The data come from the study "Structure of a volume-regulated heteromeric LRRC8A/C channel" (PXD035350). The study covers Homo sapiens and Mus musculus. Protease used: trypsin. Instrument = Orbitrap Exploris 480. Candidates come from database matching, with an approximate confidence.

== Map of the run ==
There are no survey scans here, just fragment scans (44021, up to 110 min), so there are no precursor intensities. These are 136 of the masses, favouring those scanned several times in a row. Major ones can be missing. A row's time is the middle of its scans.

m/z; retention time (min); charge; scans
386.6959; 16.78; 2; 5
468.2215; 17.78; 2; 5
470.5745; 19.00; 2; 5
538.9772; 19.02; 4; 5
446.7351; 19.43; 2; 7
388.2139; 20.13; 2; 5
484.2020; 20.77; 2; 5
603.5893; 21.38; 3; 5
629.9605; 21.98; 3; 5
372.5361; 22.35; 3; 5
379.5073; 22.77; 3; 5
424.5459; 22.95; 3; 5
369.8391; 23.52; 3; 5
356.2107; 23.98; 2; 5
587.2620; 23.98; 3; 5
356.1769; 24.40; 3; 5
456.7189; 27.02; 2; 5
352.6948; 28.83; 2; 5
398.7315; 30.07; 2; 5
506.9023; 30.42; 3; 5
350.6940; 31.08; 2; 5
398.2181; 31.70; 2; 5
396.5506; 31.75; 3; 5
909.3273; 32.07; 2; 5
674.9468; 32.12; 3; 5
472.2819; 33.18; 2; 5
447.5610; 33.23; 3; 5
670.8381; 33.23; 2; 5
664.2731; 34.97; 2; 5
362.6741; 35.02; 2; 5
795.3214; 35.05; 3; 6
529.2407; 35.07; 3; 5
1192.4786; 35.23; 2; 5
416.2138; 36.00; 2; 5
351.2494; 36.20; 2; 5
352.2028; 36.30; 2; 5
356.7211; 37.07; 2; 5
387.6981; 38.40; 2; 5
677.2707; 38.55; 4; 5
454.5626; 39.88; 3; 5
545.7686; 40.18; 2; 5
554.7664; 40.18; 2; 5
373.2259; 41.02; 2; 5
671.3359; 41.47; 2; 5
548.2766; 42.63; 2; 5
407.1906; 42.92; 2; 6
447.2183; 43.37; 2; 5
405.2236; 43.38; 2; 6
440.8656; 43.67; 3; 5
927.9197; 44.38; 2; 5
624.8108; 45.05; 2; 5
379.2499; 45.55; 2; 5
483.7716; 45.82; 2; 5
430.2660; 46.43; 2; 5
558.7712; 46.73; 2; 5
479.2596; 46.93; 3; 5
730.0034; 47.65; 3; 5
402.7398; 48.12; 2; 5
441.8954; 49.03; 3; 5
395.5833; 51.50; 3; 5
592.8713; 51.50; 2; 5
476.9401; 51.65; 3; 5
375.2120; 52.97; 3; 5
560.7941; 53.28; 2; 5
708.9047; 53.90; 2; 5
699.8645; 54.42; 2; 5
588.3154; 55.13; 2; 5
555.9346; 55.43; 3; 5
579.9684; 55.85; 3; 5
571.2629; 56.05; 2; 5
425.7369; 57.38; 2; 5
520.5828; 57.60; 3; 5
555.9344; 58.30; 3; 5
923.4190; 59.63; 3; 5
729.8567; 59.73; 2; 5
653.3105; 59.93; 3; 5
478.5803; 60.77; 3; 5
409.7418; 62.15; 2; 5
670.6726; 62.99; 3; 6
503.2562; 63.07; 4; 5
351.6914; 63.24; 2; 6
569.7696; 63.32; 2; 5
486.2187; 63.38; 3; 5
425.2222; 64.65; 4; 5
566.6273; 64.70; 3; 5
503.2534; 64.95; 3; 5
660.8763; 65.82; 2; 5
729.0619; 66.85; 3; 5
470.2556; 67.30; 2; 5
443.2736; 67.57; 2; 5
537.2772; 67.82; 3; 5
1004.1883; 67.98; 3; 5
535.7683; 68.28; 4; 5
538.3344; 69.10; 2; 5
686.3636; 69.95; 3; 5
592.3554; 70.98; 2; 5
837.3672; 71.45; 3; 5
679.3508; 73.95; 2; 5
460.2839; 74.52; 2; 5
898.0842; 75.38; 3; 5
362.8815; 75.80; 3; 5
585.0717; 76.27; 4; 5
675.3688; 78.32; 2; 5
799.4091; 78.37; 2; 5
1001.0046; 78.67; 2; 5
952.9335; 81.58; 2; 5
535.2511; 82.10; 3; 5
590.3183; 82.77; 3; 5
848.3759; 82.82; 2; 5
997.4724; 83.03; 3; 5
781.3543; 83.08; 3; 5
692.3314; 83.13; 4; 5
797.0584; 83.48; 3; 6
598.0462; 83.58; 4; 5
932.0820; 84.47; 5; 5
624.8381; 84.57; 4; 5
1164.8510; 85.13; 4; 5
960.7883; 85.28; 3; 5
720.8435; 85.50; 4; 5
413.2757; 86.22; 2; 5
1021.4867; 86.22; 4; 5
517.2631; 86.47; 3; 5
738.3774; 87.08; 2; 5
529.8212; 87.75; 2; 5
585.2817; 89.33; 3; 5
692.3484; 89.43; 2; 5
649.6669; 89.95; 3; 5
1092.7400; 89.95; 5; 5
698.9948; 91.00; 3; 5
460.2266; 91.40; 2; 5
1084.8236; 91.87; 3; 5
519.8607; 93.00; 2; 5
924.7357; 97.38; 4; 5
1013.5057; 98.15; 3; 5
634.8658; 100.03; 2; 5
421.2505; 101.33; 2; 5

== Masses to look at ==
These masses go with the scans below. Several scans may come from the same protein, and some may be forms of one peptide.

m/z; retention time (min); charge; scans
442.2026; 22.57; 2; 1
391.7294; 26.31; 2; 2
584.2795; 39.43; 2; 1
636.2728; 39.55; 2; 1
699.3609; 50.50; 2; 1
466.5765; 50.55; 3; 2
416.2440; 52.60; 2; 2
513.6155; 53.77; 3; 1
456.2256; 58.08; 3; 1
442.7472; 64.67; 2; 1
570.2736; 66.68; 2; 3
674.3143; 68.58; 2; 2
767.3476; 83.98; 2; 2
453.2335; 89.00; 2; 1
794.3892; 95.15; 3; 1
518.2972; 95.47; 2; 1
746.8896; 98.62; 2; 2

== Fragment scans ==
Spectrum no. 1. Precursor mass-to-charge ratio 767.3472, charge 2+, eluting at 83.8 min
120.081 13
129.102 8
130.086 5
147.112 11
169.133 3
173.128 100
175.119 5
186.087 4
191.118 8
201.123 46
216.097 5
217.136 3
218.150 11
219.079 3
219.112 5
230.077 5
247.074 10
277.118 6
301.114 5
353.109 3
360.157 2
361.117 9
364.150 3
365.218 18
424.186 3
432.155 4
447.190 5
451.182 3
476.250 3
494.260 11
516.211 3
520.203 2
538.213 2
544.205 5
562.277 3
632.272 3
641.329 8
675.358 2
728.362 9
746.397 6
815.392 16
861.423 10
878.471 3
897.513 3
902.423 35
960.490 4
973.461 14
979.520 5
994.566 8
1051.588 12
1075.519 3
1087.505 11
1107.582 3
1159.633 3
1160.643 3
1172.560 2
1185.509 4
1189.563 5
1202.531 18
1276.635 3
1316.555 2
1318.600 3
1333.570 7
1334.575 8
Fragment annotation: y_1 = 147.112, y_2 = 218.150, y_3 = 365.218, y_4 = 494.260, y_5 = 641.329, y_6 = 728.362, y_7 = 815.392, y_8 = 902.423, y_9 = 973.461, y_10 = 1087.505, y_11 = 1202.531, y_12 = 1333.570, b_2 = 201.123, b_4 = 447.190, b_6 = 632.272, b_12 = 1316.555, y_1-H2O = 129.102, y_1-NH3 = 130.086, y_4-H2O = 476.250, y_11-NH3 = 1185.509, b_5-NH3 = 544.205, a_2 = 173.128, int. NA = 186.087, int. FA-CO = 191.118, int. MD-CO = 219.079, int. FA = 219.112, int. DN = 230.077, int. MD = 247.074, int. FE = 277.118, int. DNA = 301.114, int. LMD = 360.157, int. MDN = 361.117, int. SFE = 364.150, int. FEF = 424.186, int. MDNA = 432.155, int. SSFE = 451.182, F immonium = 120.081, y_12 13C = 1334.575
Match: SLMDNASSSFEFAK (high)
From: Intraflagellar transport protein 56 (IFT56, A0AVF1)

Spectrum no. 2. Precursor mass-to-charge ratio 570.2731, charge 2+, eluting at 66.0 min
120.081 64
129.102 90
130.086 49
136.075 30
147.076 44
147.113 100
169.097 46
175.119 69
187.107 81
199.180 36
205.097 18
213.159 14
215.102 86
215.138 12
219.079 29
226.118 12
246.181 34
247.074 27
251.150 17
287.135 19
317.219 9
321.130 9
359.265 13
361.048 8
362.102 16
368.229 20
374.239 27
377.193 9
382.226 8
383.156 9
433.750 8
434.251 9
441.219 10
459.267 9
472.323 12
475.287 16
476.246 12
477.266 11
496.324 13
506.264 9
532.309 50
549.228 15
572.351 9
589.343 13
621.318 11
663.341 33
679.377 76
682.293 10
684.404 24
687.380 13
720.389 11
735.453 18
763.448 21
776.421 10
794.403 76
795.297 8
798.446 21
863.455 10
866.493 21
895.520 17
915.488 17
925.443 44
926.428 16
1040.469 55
Fragment annotation: y_1 = 147.113, y_2 = 246.181, y_3 = 317.219, y_4 = 374.239, y_5 = 475.287, y_6 = 532.309, y_7 = 679.377, y_8 = 794.403, y_9 = 925.443, y_10 = 1040.469, b_2 = 215.102, y_1-H2O = 129.102, y_1-NH3 = 130.086, a_2 = 187.107, int. FG = 205.097, int. DM-CO = 219.079, int. DM = 247.074, int. GTGA = 287.135, int. DMD = 362.102, F immonium = 120.081
Match: VDMDFGTGAVK (high)
From: Valine--tRNA ligase (VARS1, P26640)

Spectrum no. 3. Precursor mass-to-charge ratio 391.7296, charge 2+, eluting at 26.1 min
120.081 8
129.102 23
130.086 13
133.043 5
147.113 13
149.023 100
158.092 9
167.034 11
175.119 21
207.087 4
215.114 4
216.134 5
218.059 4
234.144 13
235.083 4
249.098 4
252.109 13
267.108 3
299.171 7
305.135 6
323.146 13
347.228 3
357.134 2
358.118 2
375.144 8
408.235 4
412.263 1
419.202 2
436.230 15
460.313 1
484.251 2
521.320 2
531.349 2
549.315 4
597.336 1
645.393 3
Fragment annotation: y_1 = 147.113, y_2 = 234.144, y_3 = 347.228, y_4 = 460.313, y_5 = 531.349, y_6 = 645.393, b_2 = 252.109, b_3 = 323.146, b_4 = 436.230, b_5 = 549.315, y_1-H2O = 129.102, y_1-NH3 = 130.086, y_2-H2O = 216.134, b_2-NH3 = 235.083, b_3-H2O = 305.135, b_4-NH3 = 419.202, a_4 = 408.235, a_5 = 521.320, int. NAL = 299.171
Match: HNALLSK (high)
From: Transmembrane protein 192 (TMEM192, Q8IY95)

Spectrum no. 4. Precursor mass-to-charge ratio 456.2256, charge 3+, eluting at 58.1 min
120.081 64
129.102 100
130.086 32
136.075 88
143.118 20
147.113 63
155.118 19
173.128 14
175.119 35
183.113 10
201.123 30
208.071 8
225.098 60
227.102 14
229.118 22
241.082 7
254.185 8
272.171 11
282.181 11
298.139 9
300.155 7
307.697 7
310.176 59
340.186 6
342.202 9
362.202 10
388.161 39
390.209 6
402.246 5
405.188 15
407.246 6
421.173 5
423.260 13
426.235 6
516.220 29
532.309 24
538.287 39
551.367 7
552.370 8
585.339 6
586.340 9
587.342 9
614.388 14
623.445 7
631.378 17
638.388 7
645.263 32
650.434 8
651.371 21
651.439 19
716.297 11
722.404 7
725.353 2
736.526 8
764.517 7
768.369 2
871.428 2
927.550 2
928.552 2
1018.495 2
Fragment annotation: y_1 = 147.113, y_2 = 310.176, y_3 = 423.260, y_4 = 538.287, y_5 = 651.371, y_6 = 722.404, b_2 = 225.098, b_3 = 388.161, b_4 = 516.220, b_5 = 645.263, b_6 = 716.297, y_1-H2O = 129.102, y_1-NH3 = 130.086, int. ID-CO = 201.123, int. ID = 229.118, int. AID = 300.155, int. IDI = 342.202, int. YQE = 421.173, Y immonium = 136.075
Match: SHYQEAIDIYK (high)
From: Intraflagellar transport protein 56 (IFT56, A0AVF1)

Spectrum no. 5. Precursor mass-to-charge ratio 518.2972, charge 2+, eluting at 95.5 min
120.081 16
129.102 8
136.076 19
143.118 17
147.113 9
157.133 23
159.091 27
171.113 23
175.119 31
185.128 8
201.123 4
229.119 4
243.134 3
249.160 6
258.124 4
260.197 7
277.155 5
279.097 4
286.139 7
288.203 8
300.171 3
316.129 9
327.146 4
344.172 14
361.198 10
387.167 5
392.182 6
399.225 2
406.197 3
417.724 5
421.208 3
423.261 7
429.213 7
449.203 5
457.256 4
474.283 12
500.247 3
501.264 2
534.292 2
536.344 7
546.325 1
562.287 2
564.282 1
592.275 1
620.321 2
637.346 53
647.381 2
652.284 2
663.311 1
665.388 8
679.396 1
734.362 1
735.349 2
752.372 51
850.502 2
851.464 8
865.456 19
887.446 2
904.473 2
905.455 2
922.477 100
Fragment annotation: y_1 = 147.113, y_2 = 260.197, y_3 = 423.261, y_4 = 536.344, y_5 = 665.388, y_6 = 851.464, b_2 = 185.128, b_4 = 500.247, y_1-H2O = 129.102, y_5-H2O = 647.381, y_6-NH3(2+) = 417.724, a_2 = 157.133, int. AWE = 387.167, int. ELY = 406.197, int. WEL = 429.213, int. WELY = 592.275, Y immonium = 136.076, W immonium = 159.091
Match: LAWELYLK (high)
From: Intraflagellar transport protein 56 (IFT56, A0AVF1)

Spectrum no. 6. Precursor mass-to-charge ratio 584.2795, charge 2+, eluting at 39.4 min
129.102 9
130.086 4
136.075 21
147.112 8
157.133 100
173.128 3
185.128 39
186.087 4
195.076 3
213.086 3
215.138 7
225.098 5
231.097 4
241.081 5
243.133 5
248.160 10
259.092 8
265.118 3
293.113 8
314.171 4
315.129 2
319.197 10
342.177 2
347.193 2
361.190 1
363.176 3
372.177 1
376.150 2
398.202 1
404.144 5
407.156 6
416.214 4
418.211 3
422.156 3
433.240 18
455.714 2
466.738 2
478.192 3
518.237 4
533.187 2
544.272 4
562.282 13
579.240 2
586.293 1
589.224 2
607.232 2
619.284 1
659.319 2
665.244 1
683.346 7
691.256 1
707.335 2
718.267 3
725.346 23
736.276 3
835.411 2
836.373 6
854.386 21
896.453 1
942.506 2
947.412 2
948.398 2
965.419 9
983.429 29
Fragment annotation: y_1 = 147.112, y_2 = 248.160, y_3 = 319.197, y_4 = 433.240, y_5 = 562.282, y_6 = 725.346, y_6(2+) = 363.176, y_7 = 854.386, y_8 = 983.429, b_2 = 185.128, b_3 = 314.171, y_1-H2O = 129.102, y_1-NH3 = 130.086, y_4-NH3 = 416.214, y_5-H2O = 544.272, y_6-H2O = 707.335, y_7-H2O = 836.373, y_8-H2O = 965.419, a_2 = 157.133, int. NA = 186.087, int. LE-CO = 215.138, int. EE-CO = 231.097, int. EE-H2O = 241.081, int. LE = 243.133, int. EE = 259.092, int. EY-CO = 265.118, int. EY = 293.113, int. ENA = 315.129, int. LEE = 372.177, int. EEY-H2O = 404.144, int. YEN = 407.156, int. EEY = 422.156, int. YENA = 478.192, Y immonium = 136.075
Match: ALEEYENATK (high)
From: Intraflagellar transport protein 56 (IFT56, A0AVF1)

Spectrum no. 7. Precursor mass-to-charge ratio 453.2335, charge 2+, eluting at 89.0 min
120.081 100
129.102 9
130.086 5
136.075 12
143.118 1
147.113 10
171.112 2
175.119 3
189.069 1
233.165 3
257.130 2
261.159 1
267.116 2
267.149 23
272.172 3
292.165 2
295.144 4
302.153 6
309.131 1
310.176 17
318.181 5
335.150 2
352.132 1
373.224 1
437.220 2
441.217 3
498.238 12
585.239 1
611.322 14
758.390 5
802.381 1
Fragment annotation: y_1 = 147.113, y_2 = 310.176, y_3 = 441.217, y_4 = 498.238, y_5 = 611.322, y_6 = 758.390, b_2 = 295.144, y_1-H2O = 129.102, y_1-NH3 = 130.086, y_2-H2O = 292.165, a_2 = 267.149, int. LG-CO = 143.118, int. LG = 171.112, int. GM = 189.069, int. FL-CO = 233.165, int. FL = 261.159, int. LGM = 302.153, int. FLG = 318.181, int. GMY = 352.132, F immonium = 120.081, Y immonium = 136.075
Match: FFLGMYK (high)
From: Intraflagellar transport protein 56 (IFT56, A0AVF1)

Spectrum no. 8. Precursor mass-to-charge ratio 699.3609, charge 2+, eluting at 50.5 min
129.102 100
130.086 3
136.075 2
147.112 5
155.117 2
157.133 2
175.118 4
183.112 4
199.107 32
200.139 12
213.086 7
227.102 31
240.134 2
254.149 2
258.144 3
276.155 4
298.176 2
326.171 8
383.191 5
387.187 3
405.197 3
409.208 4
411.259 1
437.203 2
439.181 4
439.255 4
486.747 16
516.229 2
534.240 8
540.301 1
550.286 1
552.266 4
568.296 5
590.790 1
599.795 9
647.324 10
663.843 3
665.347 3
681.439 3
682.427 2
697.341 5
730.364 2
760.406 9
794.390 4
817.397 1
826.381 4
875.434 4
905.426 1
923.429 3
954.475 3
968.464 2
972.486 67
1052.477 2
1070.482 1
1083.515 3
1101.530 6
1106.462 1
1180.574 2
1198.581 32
Fragment annotation: y_1 = 147.112, y_2 = 276.155, y_3 = 405.197, y_4 = 534.240, y_5 = 647.324, y_6 = 760.406, y_7 = 875.434, y_8 = 972.486, y_8(2+) = 486.747, y_9 = 1101.530, y_10 = 1198.581, y_10(2+) = 599.795, y_11(2+) = 663.843, b_2 = 200.139, y_1-H2O = 129.102, y_1-NH3 = 130.086, y_2-H2O = 258.144, y_3-H2O = 387.187, y_4-H2O = 516.229, y_8-H2O = 954.475, y_9-H2O = 1083.515, y_10-H2O = 1180.574, y_10-H2O(2+) = 590.790, b_2-NH3 = 183.112, b_4-NH3 = 409.208, int. PE-CO = 199.107, int. PD = 213.086, int. PE = 227.102, int. PDI = 326.171, int. PEPD = 439.181, int. PDIL = 439.255, int. PEPDI = 552.266, int. PDILE = 568.296, int. PEPDIL = 665.347, int. PDILEE = 697.341
Match: AKPEPDILEEEK (high)
From: Transmembrane protein 192 (TMEM192, Q8IY95)

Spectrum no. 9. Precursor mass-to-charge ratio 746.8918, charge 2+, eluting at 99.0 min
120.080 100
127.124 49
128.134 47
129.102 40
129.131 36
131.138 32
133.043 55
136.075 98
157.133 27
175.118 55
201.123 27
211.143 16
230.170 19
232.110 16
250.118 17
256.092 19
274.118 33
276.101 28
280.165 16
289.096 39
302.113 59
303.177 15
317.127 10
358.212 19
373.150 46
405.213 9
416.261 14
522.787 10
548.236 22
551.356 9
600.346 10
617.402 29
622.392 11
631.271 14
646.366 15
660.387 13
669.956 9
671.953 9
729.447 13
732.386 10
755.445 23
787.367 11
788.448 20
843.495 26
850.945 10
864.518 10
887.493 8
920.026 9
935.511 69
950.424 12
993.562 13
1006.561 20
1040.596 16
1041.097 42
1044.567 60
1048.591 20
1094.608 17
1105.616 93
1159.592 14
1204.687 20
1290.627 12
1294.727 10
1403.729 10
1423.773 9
Fragment annotation: y_1 = 175.118, y_3 = 303.177, y_4 = 416.261, y_6 = 660.387, y_7 = 788.448, y_8 = 935.511, y_9 = 1048.591, y_10 = 1105.616, y_11 = 1204.687, b_3 = 289.096, int. C[+57.0215]VG = 317.127, int. MII = 358.212, F immonium = 120.080, C(cam) immonium = 133.043
Match: GAC[+57.0215]VGIFQMIIAGR (low); else GAC[+57.0215]VGIFQMILAGR (low)
The sequence fits with Ile and with Leu.
From: Intraflagellar transport protein 56 (IFT56, A0AVF1)

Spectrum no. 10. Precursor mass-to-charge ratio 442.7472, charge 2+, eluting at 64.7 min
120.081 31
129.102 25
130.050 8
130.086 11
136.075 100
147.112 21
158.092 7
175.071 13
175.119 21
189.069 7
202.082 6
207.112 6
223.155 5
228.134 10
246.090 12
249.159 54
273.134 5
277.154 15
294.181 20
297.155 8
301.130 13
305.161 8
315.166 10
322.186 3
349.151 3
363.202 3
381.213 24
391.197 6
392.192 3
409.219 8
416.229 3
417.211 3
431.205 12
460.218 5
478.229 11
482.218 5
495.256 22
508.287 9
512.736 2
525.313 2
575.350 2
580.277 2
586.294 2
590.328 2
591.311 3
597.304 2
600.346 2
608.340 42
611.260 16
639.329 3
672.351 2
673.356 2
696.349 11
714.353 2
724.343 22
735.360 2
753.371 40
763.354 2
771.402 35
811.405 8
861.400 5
Fragment annotation: y_1 = 147.112, y_2 = 294.181, y_3 = 381.213, y_4 = 495.256, y_5 = 608.340, y_6 = 771.402, b_2 = 277.154, b_5 = 591.311, y_1-H2O = 129.102, y_1-NH3 = 130.086, y_3-H2O = 363.202, y_4-NH3 = 478.229, y_5-H2O = 590.328, a_2 = 249.159, int. NS = 202.082, int. LN = 228.134, int. LNS-H2O = 297.155, int. LNS = 315.166, int. NSF = 349.151, int. YLN = 391.197, F immonium = 120.081, Y immonium = 136.075
Match: IYLNSFK (high)
From: Intraflagellar transport protein 56 (IFT56, A0AVF1)

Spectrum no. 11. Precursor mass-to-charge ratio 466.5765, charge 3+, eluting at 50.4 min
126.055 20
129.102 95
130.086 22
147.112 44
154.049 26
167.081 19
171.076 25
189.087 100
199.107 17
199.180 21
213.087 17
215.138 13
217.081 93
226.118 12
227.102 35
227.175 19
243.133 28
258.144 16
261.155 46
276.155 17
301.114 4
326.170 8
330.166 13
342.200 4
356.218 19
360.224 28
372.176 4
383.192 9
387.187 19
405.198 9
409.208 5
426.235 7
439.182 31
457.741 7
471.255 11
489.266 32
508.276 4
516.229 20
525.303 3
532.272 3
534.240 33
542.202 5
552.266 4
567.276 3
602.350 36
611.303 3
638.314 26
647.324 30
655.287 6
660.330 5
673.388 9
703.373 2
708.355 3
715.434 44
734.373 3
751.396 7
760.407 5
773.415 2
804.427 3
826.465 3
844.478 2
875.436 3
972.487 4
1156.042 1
Same neutral mass as scan 8, at another charge and at about the same time. Recurring here: that scan's y_1, y_2, y_3, y_4, y_5, y_6, y_7 and y_8.
Fragment annotation: y_1 = 147.112, y_2 = 276.155, y_3 = 405.198, y_4 = 534.240, y_5 = 647.324, y_6 = 760.407, y_7 = 875.436, y_8 = 972.487, b_4 = 426.235, b_6 = 638.314, b_7 = 751.396, y_1-H2O = 129.102, y_1-NH3 = 130.086, y_2-H2O = 258.144, y_3-H2O = 387.187, y_4-H2O = 516.229, b_4-NH3 = 409.208, b_7-NH3 = 734.373, int. PDI = 326.170, int. DIL = 342.200, int. ILE = 356.218, int. LEE = 372.176, int. PEPD = 439.182, int. PEPDI = 552.266
Match: AKPEPDILEEEK (high)
From: Transmembrane protein 192 (TMEM192, Q8IY95)
Further peaks fit a co-eluting peptide: SELLEVNK, 2+, precursor 466.26. Ions: b_2 = 217.081, y_2 = 261.155, b_3 = 330.166, y_3 = 360.224, y_4 = 489.266, y_5 = 602.350, y_6 = 715.434, y_7 = 844.478

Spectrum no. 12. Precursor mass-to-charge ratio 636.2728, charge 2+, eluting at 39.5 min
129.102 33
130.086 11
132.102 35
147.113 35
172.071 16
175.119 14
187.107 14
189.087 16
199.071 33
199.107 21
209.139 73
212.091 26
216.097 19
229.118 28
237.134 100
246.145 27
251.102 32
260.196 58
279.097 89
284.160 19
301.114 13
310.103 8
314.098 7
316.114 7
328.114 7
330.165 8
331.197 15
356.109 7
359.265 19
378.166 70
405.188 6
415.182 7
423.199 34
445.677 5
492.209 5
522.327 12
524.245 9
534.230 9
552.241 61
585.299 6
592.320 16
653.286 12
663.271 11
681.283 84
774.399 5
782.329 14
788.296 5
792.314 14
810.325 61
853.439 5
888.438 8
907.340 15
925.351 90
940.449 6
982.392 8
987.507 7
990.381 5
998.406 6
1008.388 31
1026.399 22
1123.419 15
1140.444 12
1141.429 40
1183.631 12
Fragment annotation: y_1 = 132.102, y_2 = 246.145, b_2 = 237.134, b_4 = 423.199, b_5 = 552.241, b_6 = 681.283, b_7 = 810.325, b_8 = 925.351, b_9 = 1026.399, b_10 = 1140.444, y_2-NH3 = 229.118, y_3-NH3 = 330.165, b_4-H2O = 405.188, b_5-H2O = 534.230, b_6-H2O = 663.271, b_7-H2O = 792.314, b_8-H2O = 907.340, b_9-H2O = 1008.388, b_10-NH3 = 1123.419, a_2 = 209.139, a_5 = 524.245, a_6 = 653.286, a_7 = 782.329, a_9 = 998.406, int. TN = 216.097, int. GEE = 316.114, int. VGEE = 415.182
Match: HVGEEEEDTNL (high)
From: Intraflagellar transport protein 56 (IFT56, A0AVF1)

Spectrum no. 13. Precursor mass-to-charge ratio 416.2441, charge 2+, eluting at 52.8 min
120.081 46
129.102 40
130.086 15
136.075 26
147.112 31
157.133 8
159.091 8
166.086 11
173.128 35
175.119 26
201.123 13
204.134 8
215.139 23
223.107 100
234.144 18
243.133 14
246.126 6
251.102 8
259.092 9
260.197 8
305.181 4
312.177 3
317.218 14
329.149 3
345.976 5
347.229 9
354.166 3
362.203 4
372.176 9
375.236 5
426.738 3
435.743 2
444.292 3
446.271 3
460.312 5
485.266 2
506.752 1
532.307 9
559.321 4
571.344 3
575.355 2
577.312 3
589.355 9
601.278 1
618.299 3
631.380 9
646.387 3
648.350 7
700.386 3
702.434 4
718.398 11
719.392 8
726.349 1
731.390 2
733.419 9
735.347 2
Fragment annotation: y_1 = 147.112, y_2 = 234.144, y_3 = 347.229, y_4 = 460.312, y_5 = 589.355, y_6 = 718.398, b_2 = 243.133, b_3 = 372.176, y_1-H2O = 129.102, y_1-NH3 = 130.086, y_5-H2O = 571.344, y_6-H2O = 700.386, b_3-H2O = 354.166, a_2 = 215.139
Match: LEELLSK (high)
From: Intraflagellar transport protein 56 (IFT56, A0AVF1) (or a close relative)

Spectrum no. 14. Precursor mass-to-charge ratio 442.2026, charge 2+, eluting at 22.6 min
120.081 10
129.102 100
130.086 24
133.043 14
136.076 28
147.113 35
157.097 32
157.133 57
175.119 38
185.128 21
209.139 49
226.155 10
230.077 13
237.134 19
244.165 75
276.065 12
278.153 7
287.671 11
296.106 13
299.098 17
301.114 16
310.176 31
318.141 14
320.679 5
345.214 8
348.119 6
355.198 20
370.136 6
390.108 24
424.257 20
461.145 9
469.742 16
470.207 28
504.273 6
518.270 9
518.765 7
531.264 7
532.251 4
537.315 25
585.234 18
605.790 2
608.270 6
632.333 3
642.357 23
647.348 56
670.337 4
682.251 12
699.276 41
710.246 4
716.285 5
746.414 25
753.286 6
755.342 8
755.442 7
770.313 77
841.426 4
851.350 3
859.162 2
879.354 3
Fragment annotation: y_1 = 147.113, y_2 = 310.176, y_3 = 470.207, y_4 = 585.234, y_5 = 699.276, y_6 = 770.313, b_2 = 185.128, y_1-H2O = 129.102, y_1-NH3 = 130.086, y_5-NH3 = 682.251, y_6-NH3 = 753.286, a_2 = 157.133, int. AND = 301.114, int. NDC[+57.0215] = 390.108, int. ANDC[+57.0215] = 461.145, C(cam) immonium = 133.043, Y immonium = 136.076
Match: IANDC[+57.0215]YK (high)
From: Intraflagellar transport protein 56 (IFT56, A0AVF1)

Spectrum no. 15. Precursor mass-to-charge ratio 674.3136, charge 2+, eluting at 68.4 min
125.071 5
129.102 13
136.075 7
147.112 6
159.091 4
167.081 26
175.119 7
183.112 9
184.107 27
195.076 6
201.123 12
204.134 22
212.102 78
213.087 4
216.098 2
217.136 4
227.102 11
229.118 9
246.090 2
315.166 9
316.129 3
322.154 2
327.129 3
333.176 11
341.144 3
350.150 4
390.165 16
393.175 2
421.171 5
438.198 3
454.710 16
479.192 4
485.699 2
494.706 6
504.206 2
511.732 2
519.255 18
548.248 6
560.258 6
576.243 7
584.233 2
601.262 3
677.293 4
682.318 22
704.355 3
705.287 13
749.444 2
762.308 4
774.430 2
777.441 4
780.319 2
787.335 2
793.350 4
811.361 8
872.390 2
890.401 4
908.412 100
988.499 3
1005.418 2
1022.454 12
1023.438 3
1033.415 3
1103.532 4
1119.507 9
Fragment annotation: y_1 = 147.112, y_2 = 204.134, y_3 = 333.176, y_4 = 519.255, y_5 = 682.318, y_6 = 811.361, y_7 = 908.412, y_7(2+) = 454.710, y_8 = 1022.454, y_8(2+) = 511.732, y_9 = 1119.507, y_9(2+) = 560.258, b_2 = 229.118, y_1-H2O = 129.102, y_3-H2O = 315.166, y_6-H2O = 793.350, y_7-H2O = 890.401, a_2 = 201.123, int. PN-CO = 184.107, int. PN = 212.102, int. DP = 213.087, int. PE = 227.102, int. WE = 316.129, int. YW-CO = 322.154, int. DPN = 327.129, int. NPE = 341.144, int. YW = 350.150, int. PEY = 390.165, int. PNPE = 438.198, int. EYW = 479.192, int. NPEY = 504.206, int. PEYW = 576.243, int. PNPEY = 601.262, int. PEYWE = 705.287, int. PEYWEG = 762.308, int. PNPEYW = 787.335, Y immonium = 136.075, W immonium = 159.091
Match: LDPNPEYWEGK (high)
From: Intraflagellar transport protein 56 (IFT56, A0AVF1)

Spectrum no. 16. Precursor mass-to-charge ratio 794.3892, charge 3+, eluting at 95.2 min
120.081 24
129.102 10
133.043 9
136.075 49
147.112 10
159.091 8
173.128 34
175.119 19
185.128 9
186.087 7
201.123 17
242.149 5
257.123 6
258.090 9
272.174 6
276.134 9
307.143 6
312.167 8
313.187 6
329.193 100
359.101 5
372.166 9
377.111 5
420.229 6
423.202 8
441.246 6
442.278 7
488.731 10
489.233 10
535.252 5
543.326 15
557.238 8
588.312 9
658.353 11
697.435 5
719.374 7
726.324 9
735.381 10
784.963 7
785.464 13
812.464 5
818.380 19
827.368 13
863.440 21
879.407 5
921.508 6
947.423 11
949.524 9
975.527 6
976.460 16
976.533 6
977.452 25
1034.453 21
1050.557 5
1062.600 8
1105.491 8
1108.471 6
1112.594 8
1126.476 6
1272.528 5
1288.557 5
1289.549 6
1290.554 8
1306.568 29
Fragment annotation: y_1 = 175.119, y_3 = 329.193, y_4 = 442.278, y_5 = 543.326, y_6 = 658.353, y_7 = 818.380, y_8 = 947.423, y_9 = 1034.453, y_10 = 1105.491, y_13 = 1306.568, b_2 = 185.128, b_3 = 313.187, b_4 = 441.246, b_5 = 588.312, b_6 = 735.381, b_7 = 863.440, y_3-NH3 = 312.167, y_13-H2O = 1288.557, y_13-NH3 = 1289.549, int. QL = 242.149, int. QQ = 257.123, int. QF = 276.134, int. SEC[+57.0215]-H2O = 359.101, int. SEC[+57.0215] = 377.111, int. QFF = 423.202, F immonium = 120.081, C(cam) immonium = 133.043, y_13-NH3 13C = 1290.554
Match: IAQQFFQLVGGSASEC[+57.0215]DTIPGR (high)
From: Intraflagellar transport protein 56 (IFT56, A0AVF1)
Further peaks fit a co-eluting peptide: DLC[+57.0215]THVTPDSYIPC[+57.0215]LADLC[+57.0215]K, 3+, precursor 793.37. Ions: y_1 = 147.112, y_2 = 307.143, y_3 = 420.229, y_4 = 535.252, y_6 = 719.374, b_6 = 726.324, b_7 = 827.368, y_7 = 879.407, y_8 = 976.460, b_10 = 1126.476

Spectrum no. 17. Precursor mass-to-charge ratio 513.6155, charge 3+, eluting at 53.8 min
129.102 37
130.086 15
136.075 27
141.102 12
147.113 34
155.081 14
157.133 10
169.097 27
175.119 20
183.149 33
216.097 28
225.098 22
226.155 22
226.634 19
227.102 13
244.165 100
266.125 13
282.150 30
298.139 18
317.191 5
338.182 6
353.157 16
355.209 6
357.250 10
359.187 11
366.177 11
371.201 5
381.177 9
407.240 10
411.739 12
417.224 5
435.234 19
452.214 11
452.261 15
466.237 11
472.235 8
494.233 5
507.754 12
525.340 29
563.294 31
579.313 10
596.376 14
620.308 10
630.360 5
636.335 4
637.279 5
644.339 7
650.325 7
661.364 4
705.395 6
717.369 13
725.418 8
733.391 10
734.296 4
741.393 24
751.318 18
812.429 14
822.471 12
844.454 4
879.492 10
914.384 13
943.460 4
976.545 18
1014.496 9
Fragment annotation: y_1 = 147.113, y_2 = 244.165, y_3 = 357.250, y_5 = 525.340, y_6 = 596.376, y_7 = 725.418, y_8 = 822.471, y_8(2+) = 411.739, y_9 = 879.492, y_10 = 976.545, b_4 = 435.234, b_5 = 563.294, b_5(2+) = 282.150, b_7 = 717.369, b_7(2+) = 359.187, b_9 = 943.460, b_9(2+) = 472.235, b_10 = 1014.496, b_10(2+) = 507.754, y_1-H2O = 129.102, y_1-NH3 = 130.086, y_2-H2O = 226.155, b_4-H2O = 417.224, a_2 = 183.149, a_4 = 407.240, int. AP-CO = 141.102, int. PG = 155.081, int. AP = 169.097, int. SH = 225.098, int. PE = 227.102, int. HQ = 266.125, int. PEA = 298.139, int. LSH = 338.182, int. SHQ = 353.157, int. PGPE = 381.177, int. PGPEA = 452.214, int. LSHQ = 466.237, int. PEAPAL = 579.313
Match: PLSHQPGPEAPALPK (high)
From: Valine--tRNA ligase (VARS1, P26640)

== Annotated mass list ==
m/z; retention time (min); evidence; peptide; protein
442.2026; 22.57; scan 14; IANDC[+57.0215]YK; IFT56
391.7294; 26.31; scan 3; HNALLSK; TMEM192
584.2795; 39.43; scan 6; ALEEYENATK; IFT56
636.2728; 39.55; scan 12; HVGEEEEDTNL; IFT56
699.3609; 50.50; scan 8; AKPEPDILEEEK; TMEM192
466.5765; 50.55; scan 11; AKPEPDILEEEK; TMEM192
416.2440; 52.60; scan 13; LEELLSK; IFT56 (or a close relative)
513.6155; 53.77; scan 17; PLSHQPGPEAPALPK; VARS1
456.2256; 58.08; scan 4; SHYQEAIDIYK; IFT56
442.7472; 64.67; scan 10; IYLNSFK; IFT56
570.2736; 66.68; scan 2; VDMDFGTGAVK; VARS1
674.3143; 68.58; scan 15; LDPNPEYWEGK; IFT56
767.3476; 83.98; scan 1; SLMDNASSSFEFAK; IFT56
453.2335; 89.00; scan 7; FFLGMYK; IFT56
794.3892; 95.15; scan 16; IAQQFFQLVGGSASEC[+57.0215]DTIPGR; IFT56
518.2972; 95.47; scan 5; LAWELYLK; IFT56
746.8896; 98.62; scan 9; GAC[+57.0215]VGIFQMIIAGR (I or L uncertain); IFT56

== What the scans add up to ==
- Scans 1, 4, 5, 6, 7, 9, 10, 12, 13, 14, 15 and 16: 12 peptides of Intraflagellar transport protein 56 (IFT56, A0AVF1). These scans cover residues 30-36, 51-61, 76-85, 102-108, 165-175, 244-257, 341-362, 380-386, 446-453, 467-473, 490-500 and 502-515 of its 554 residues. 1 of the peptides could also come from a close relative.
- Scans 2 and 17: 2 peptides of Valine--tRNA ligase (VARS1, P26640). These scans cover residues 215-229 and 581-591 of its 1264 residues.
- Scans 3, 8 and 11: 2 peptides of Transmembrane protein 192 (TMEM192, Q8IY95). These scans cover residues 200-211 and 248-254 of its 271 residues.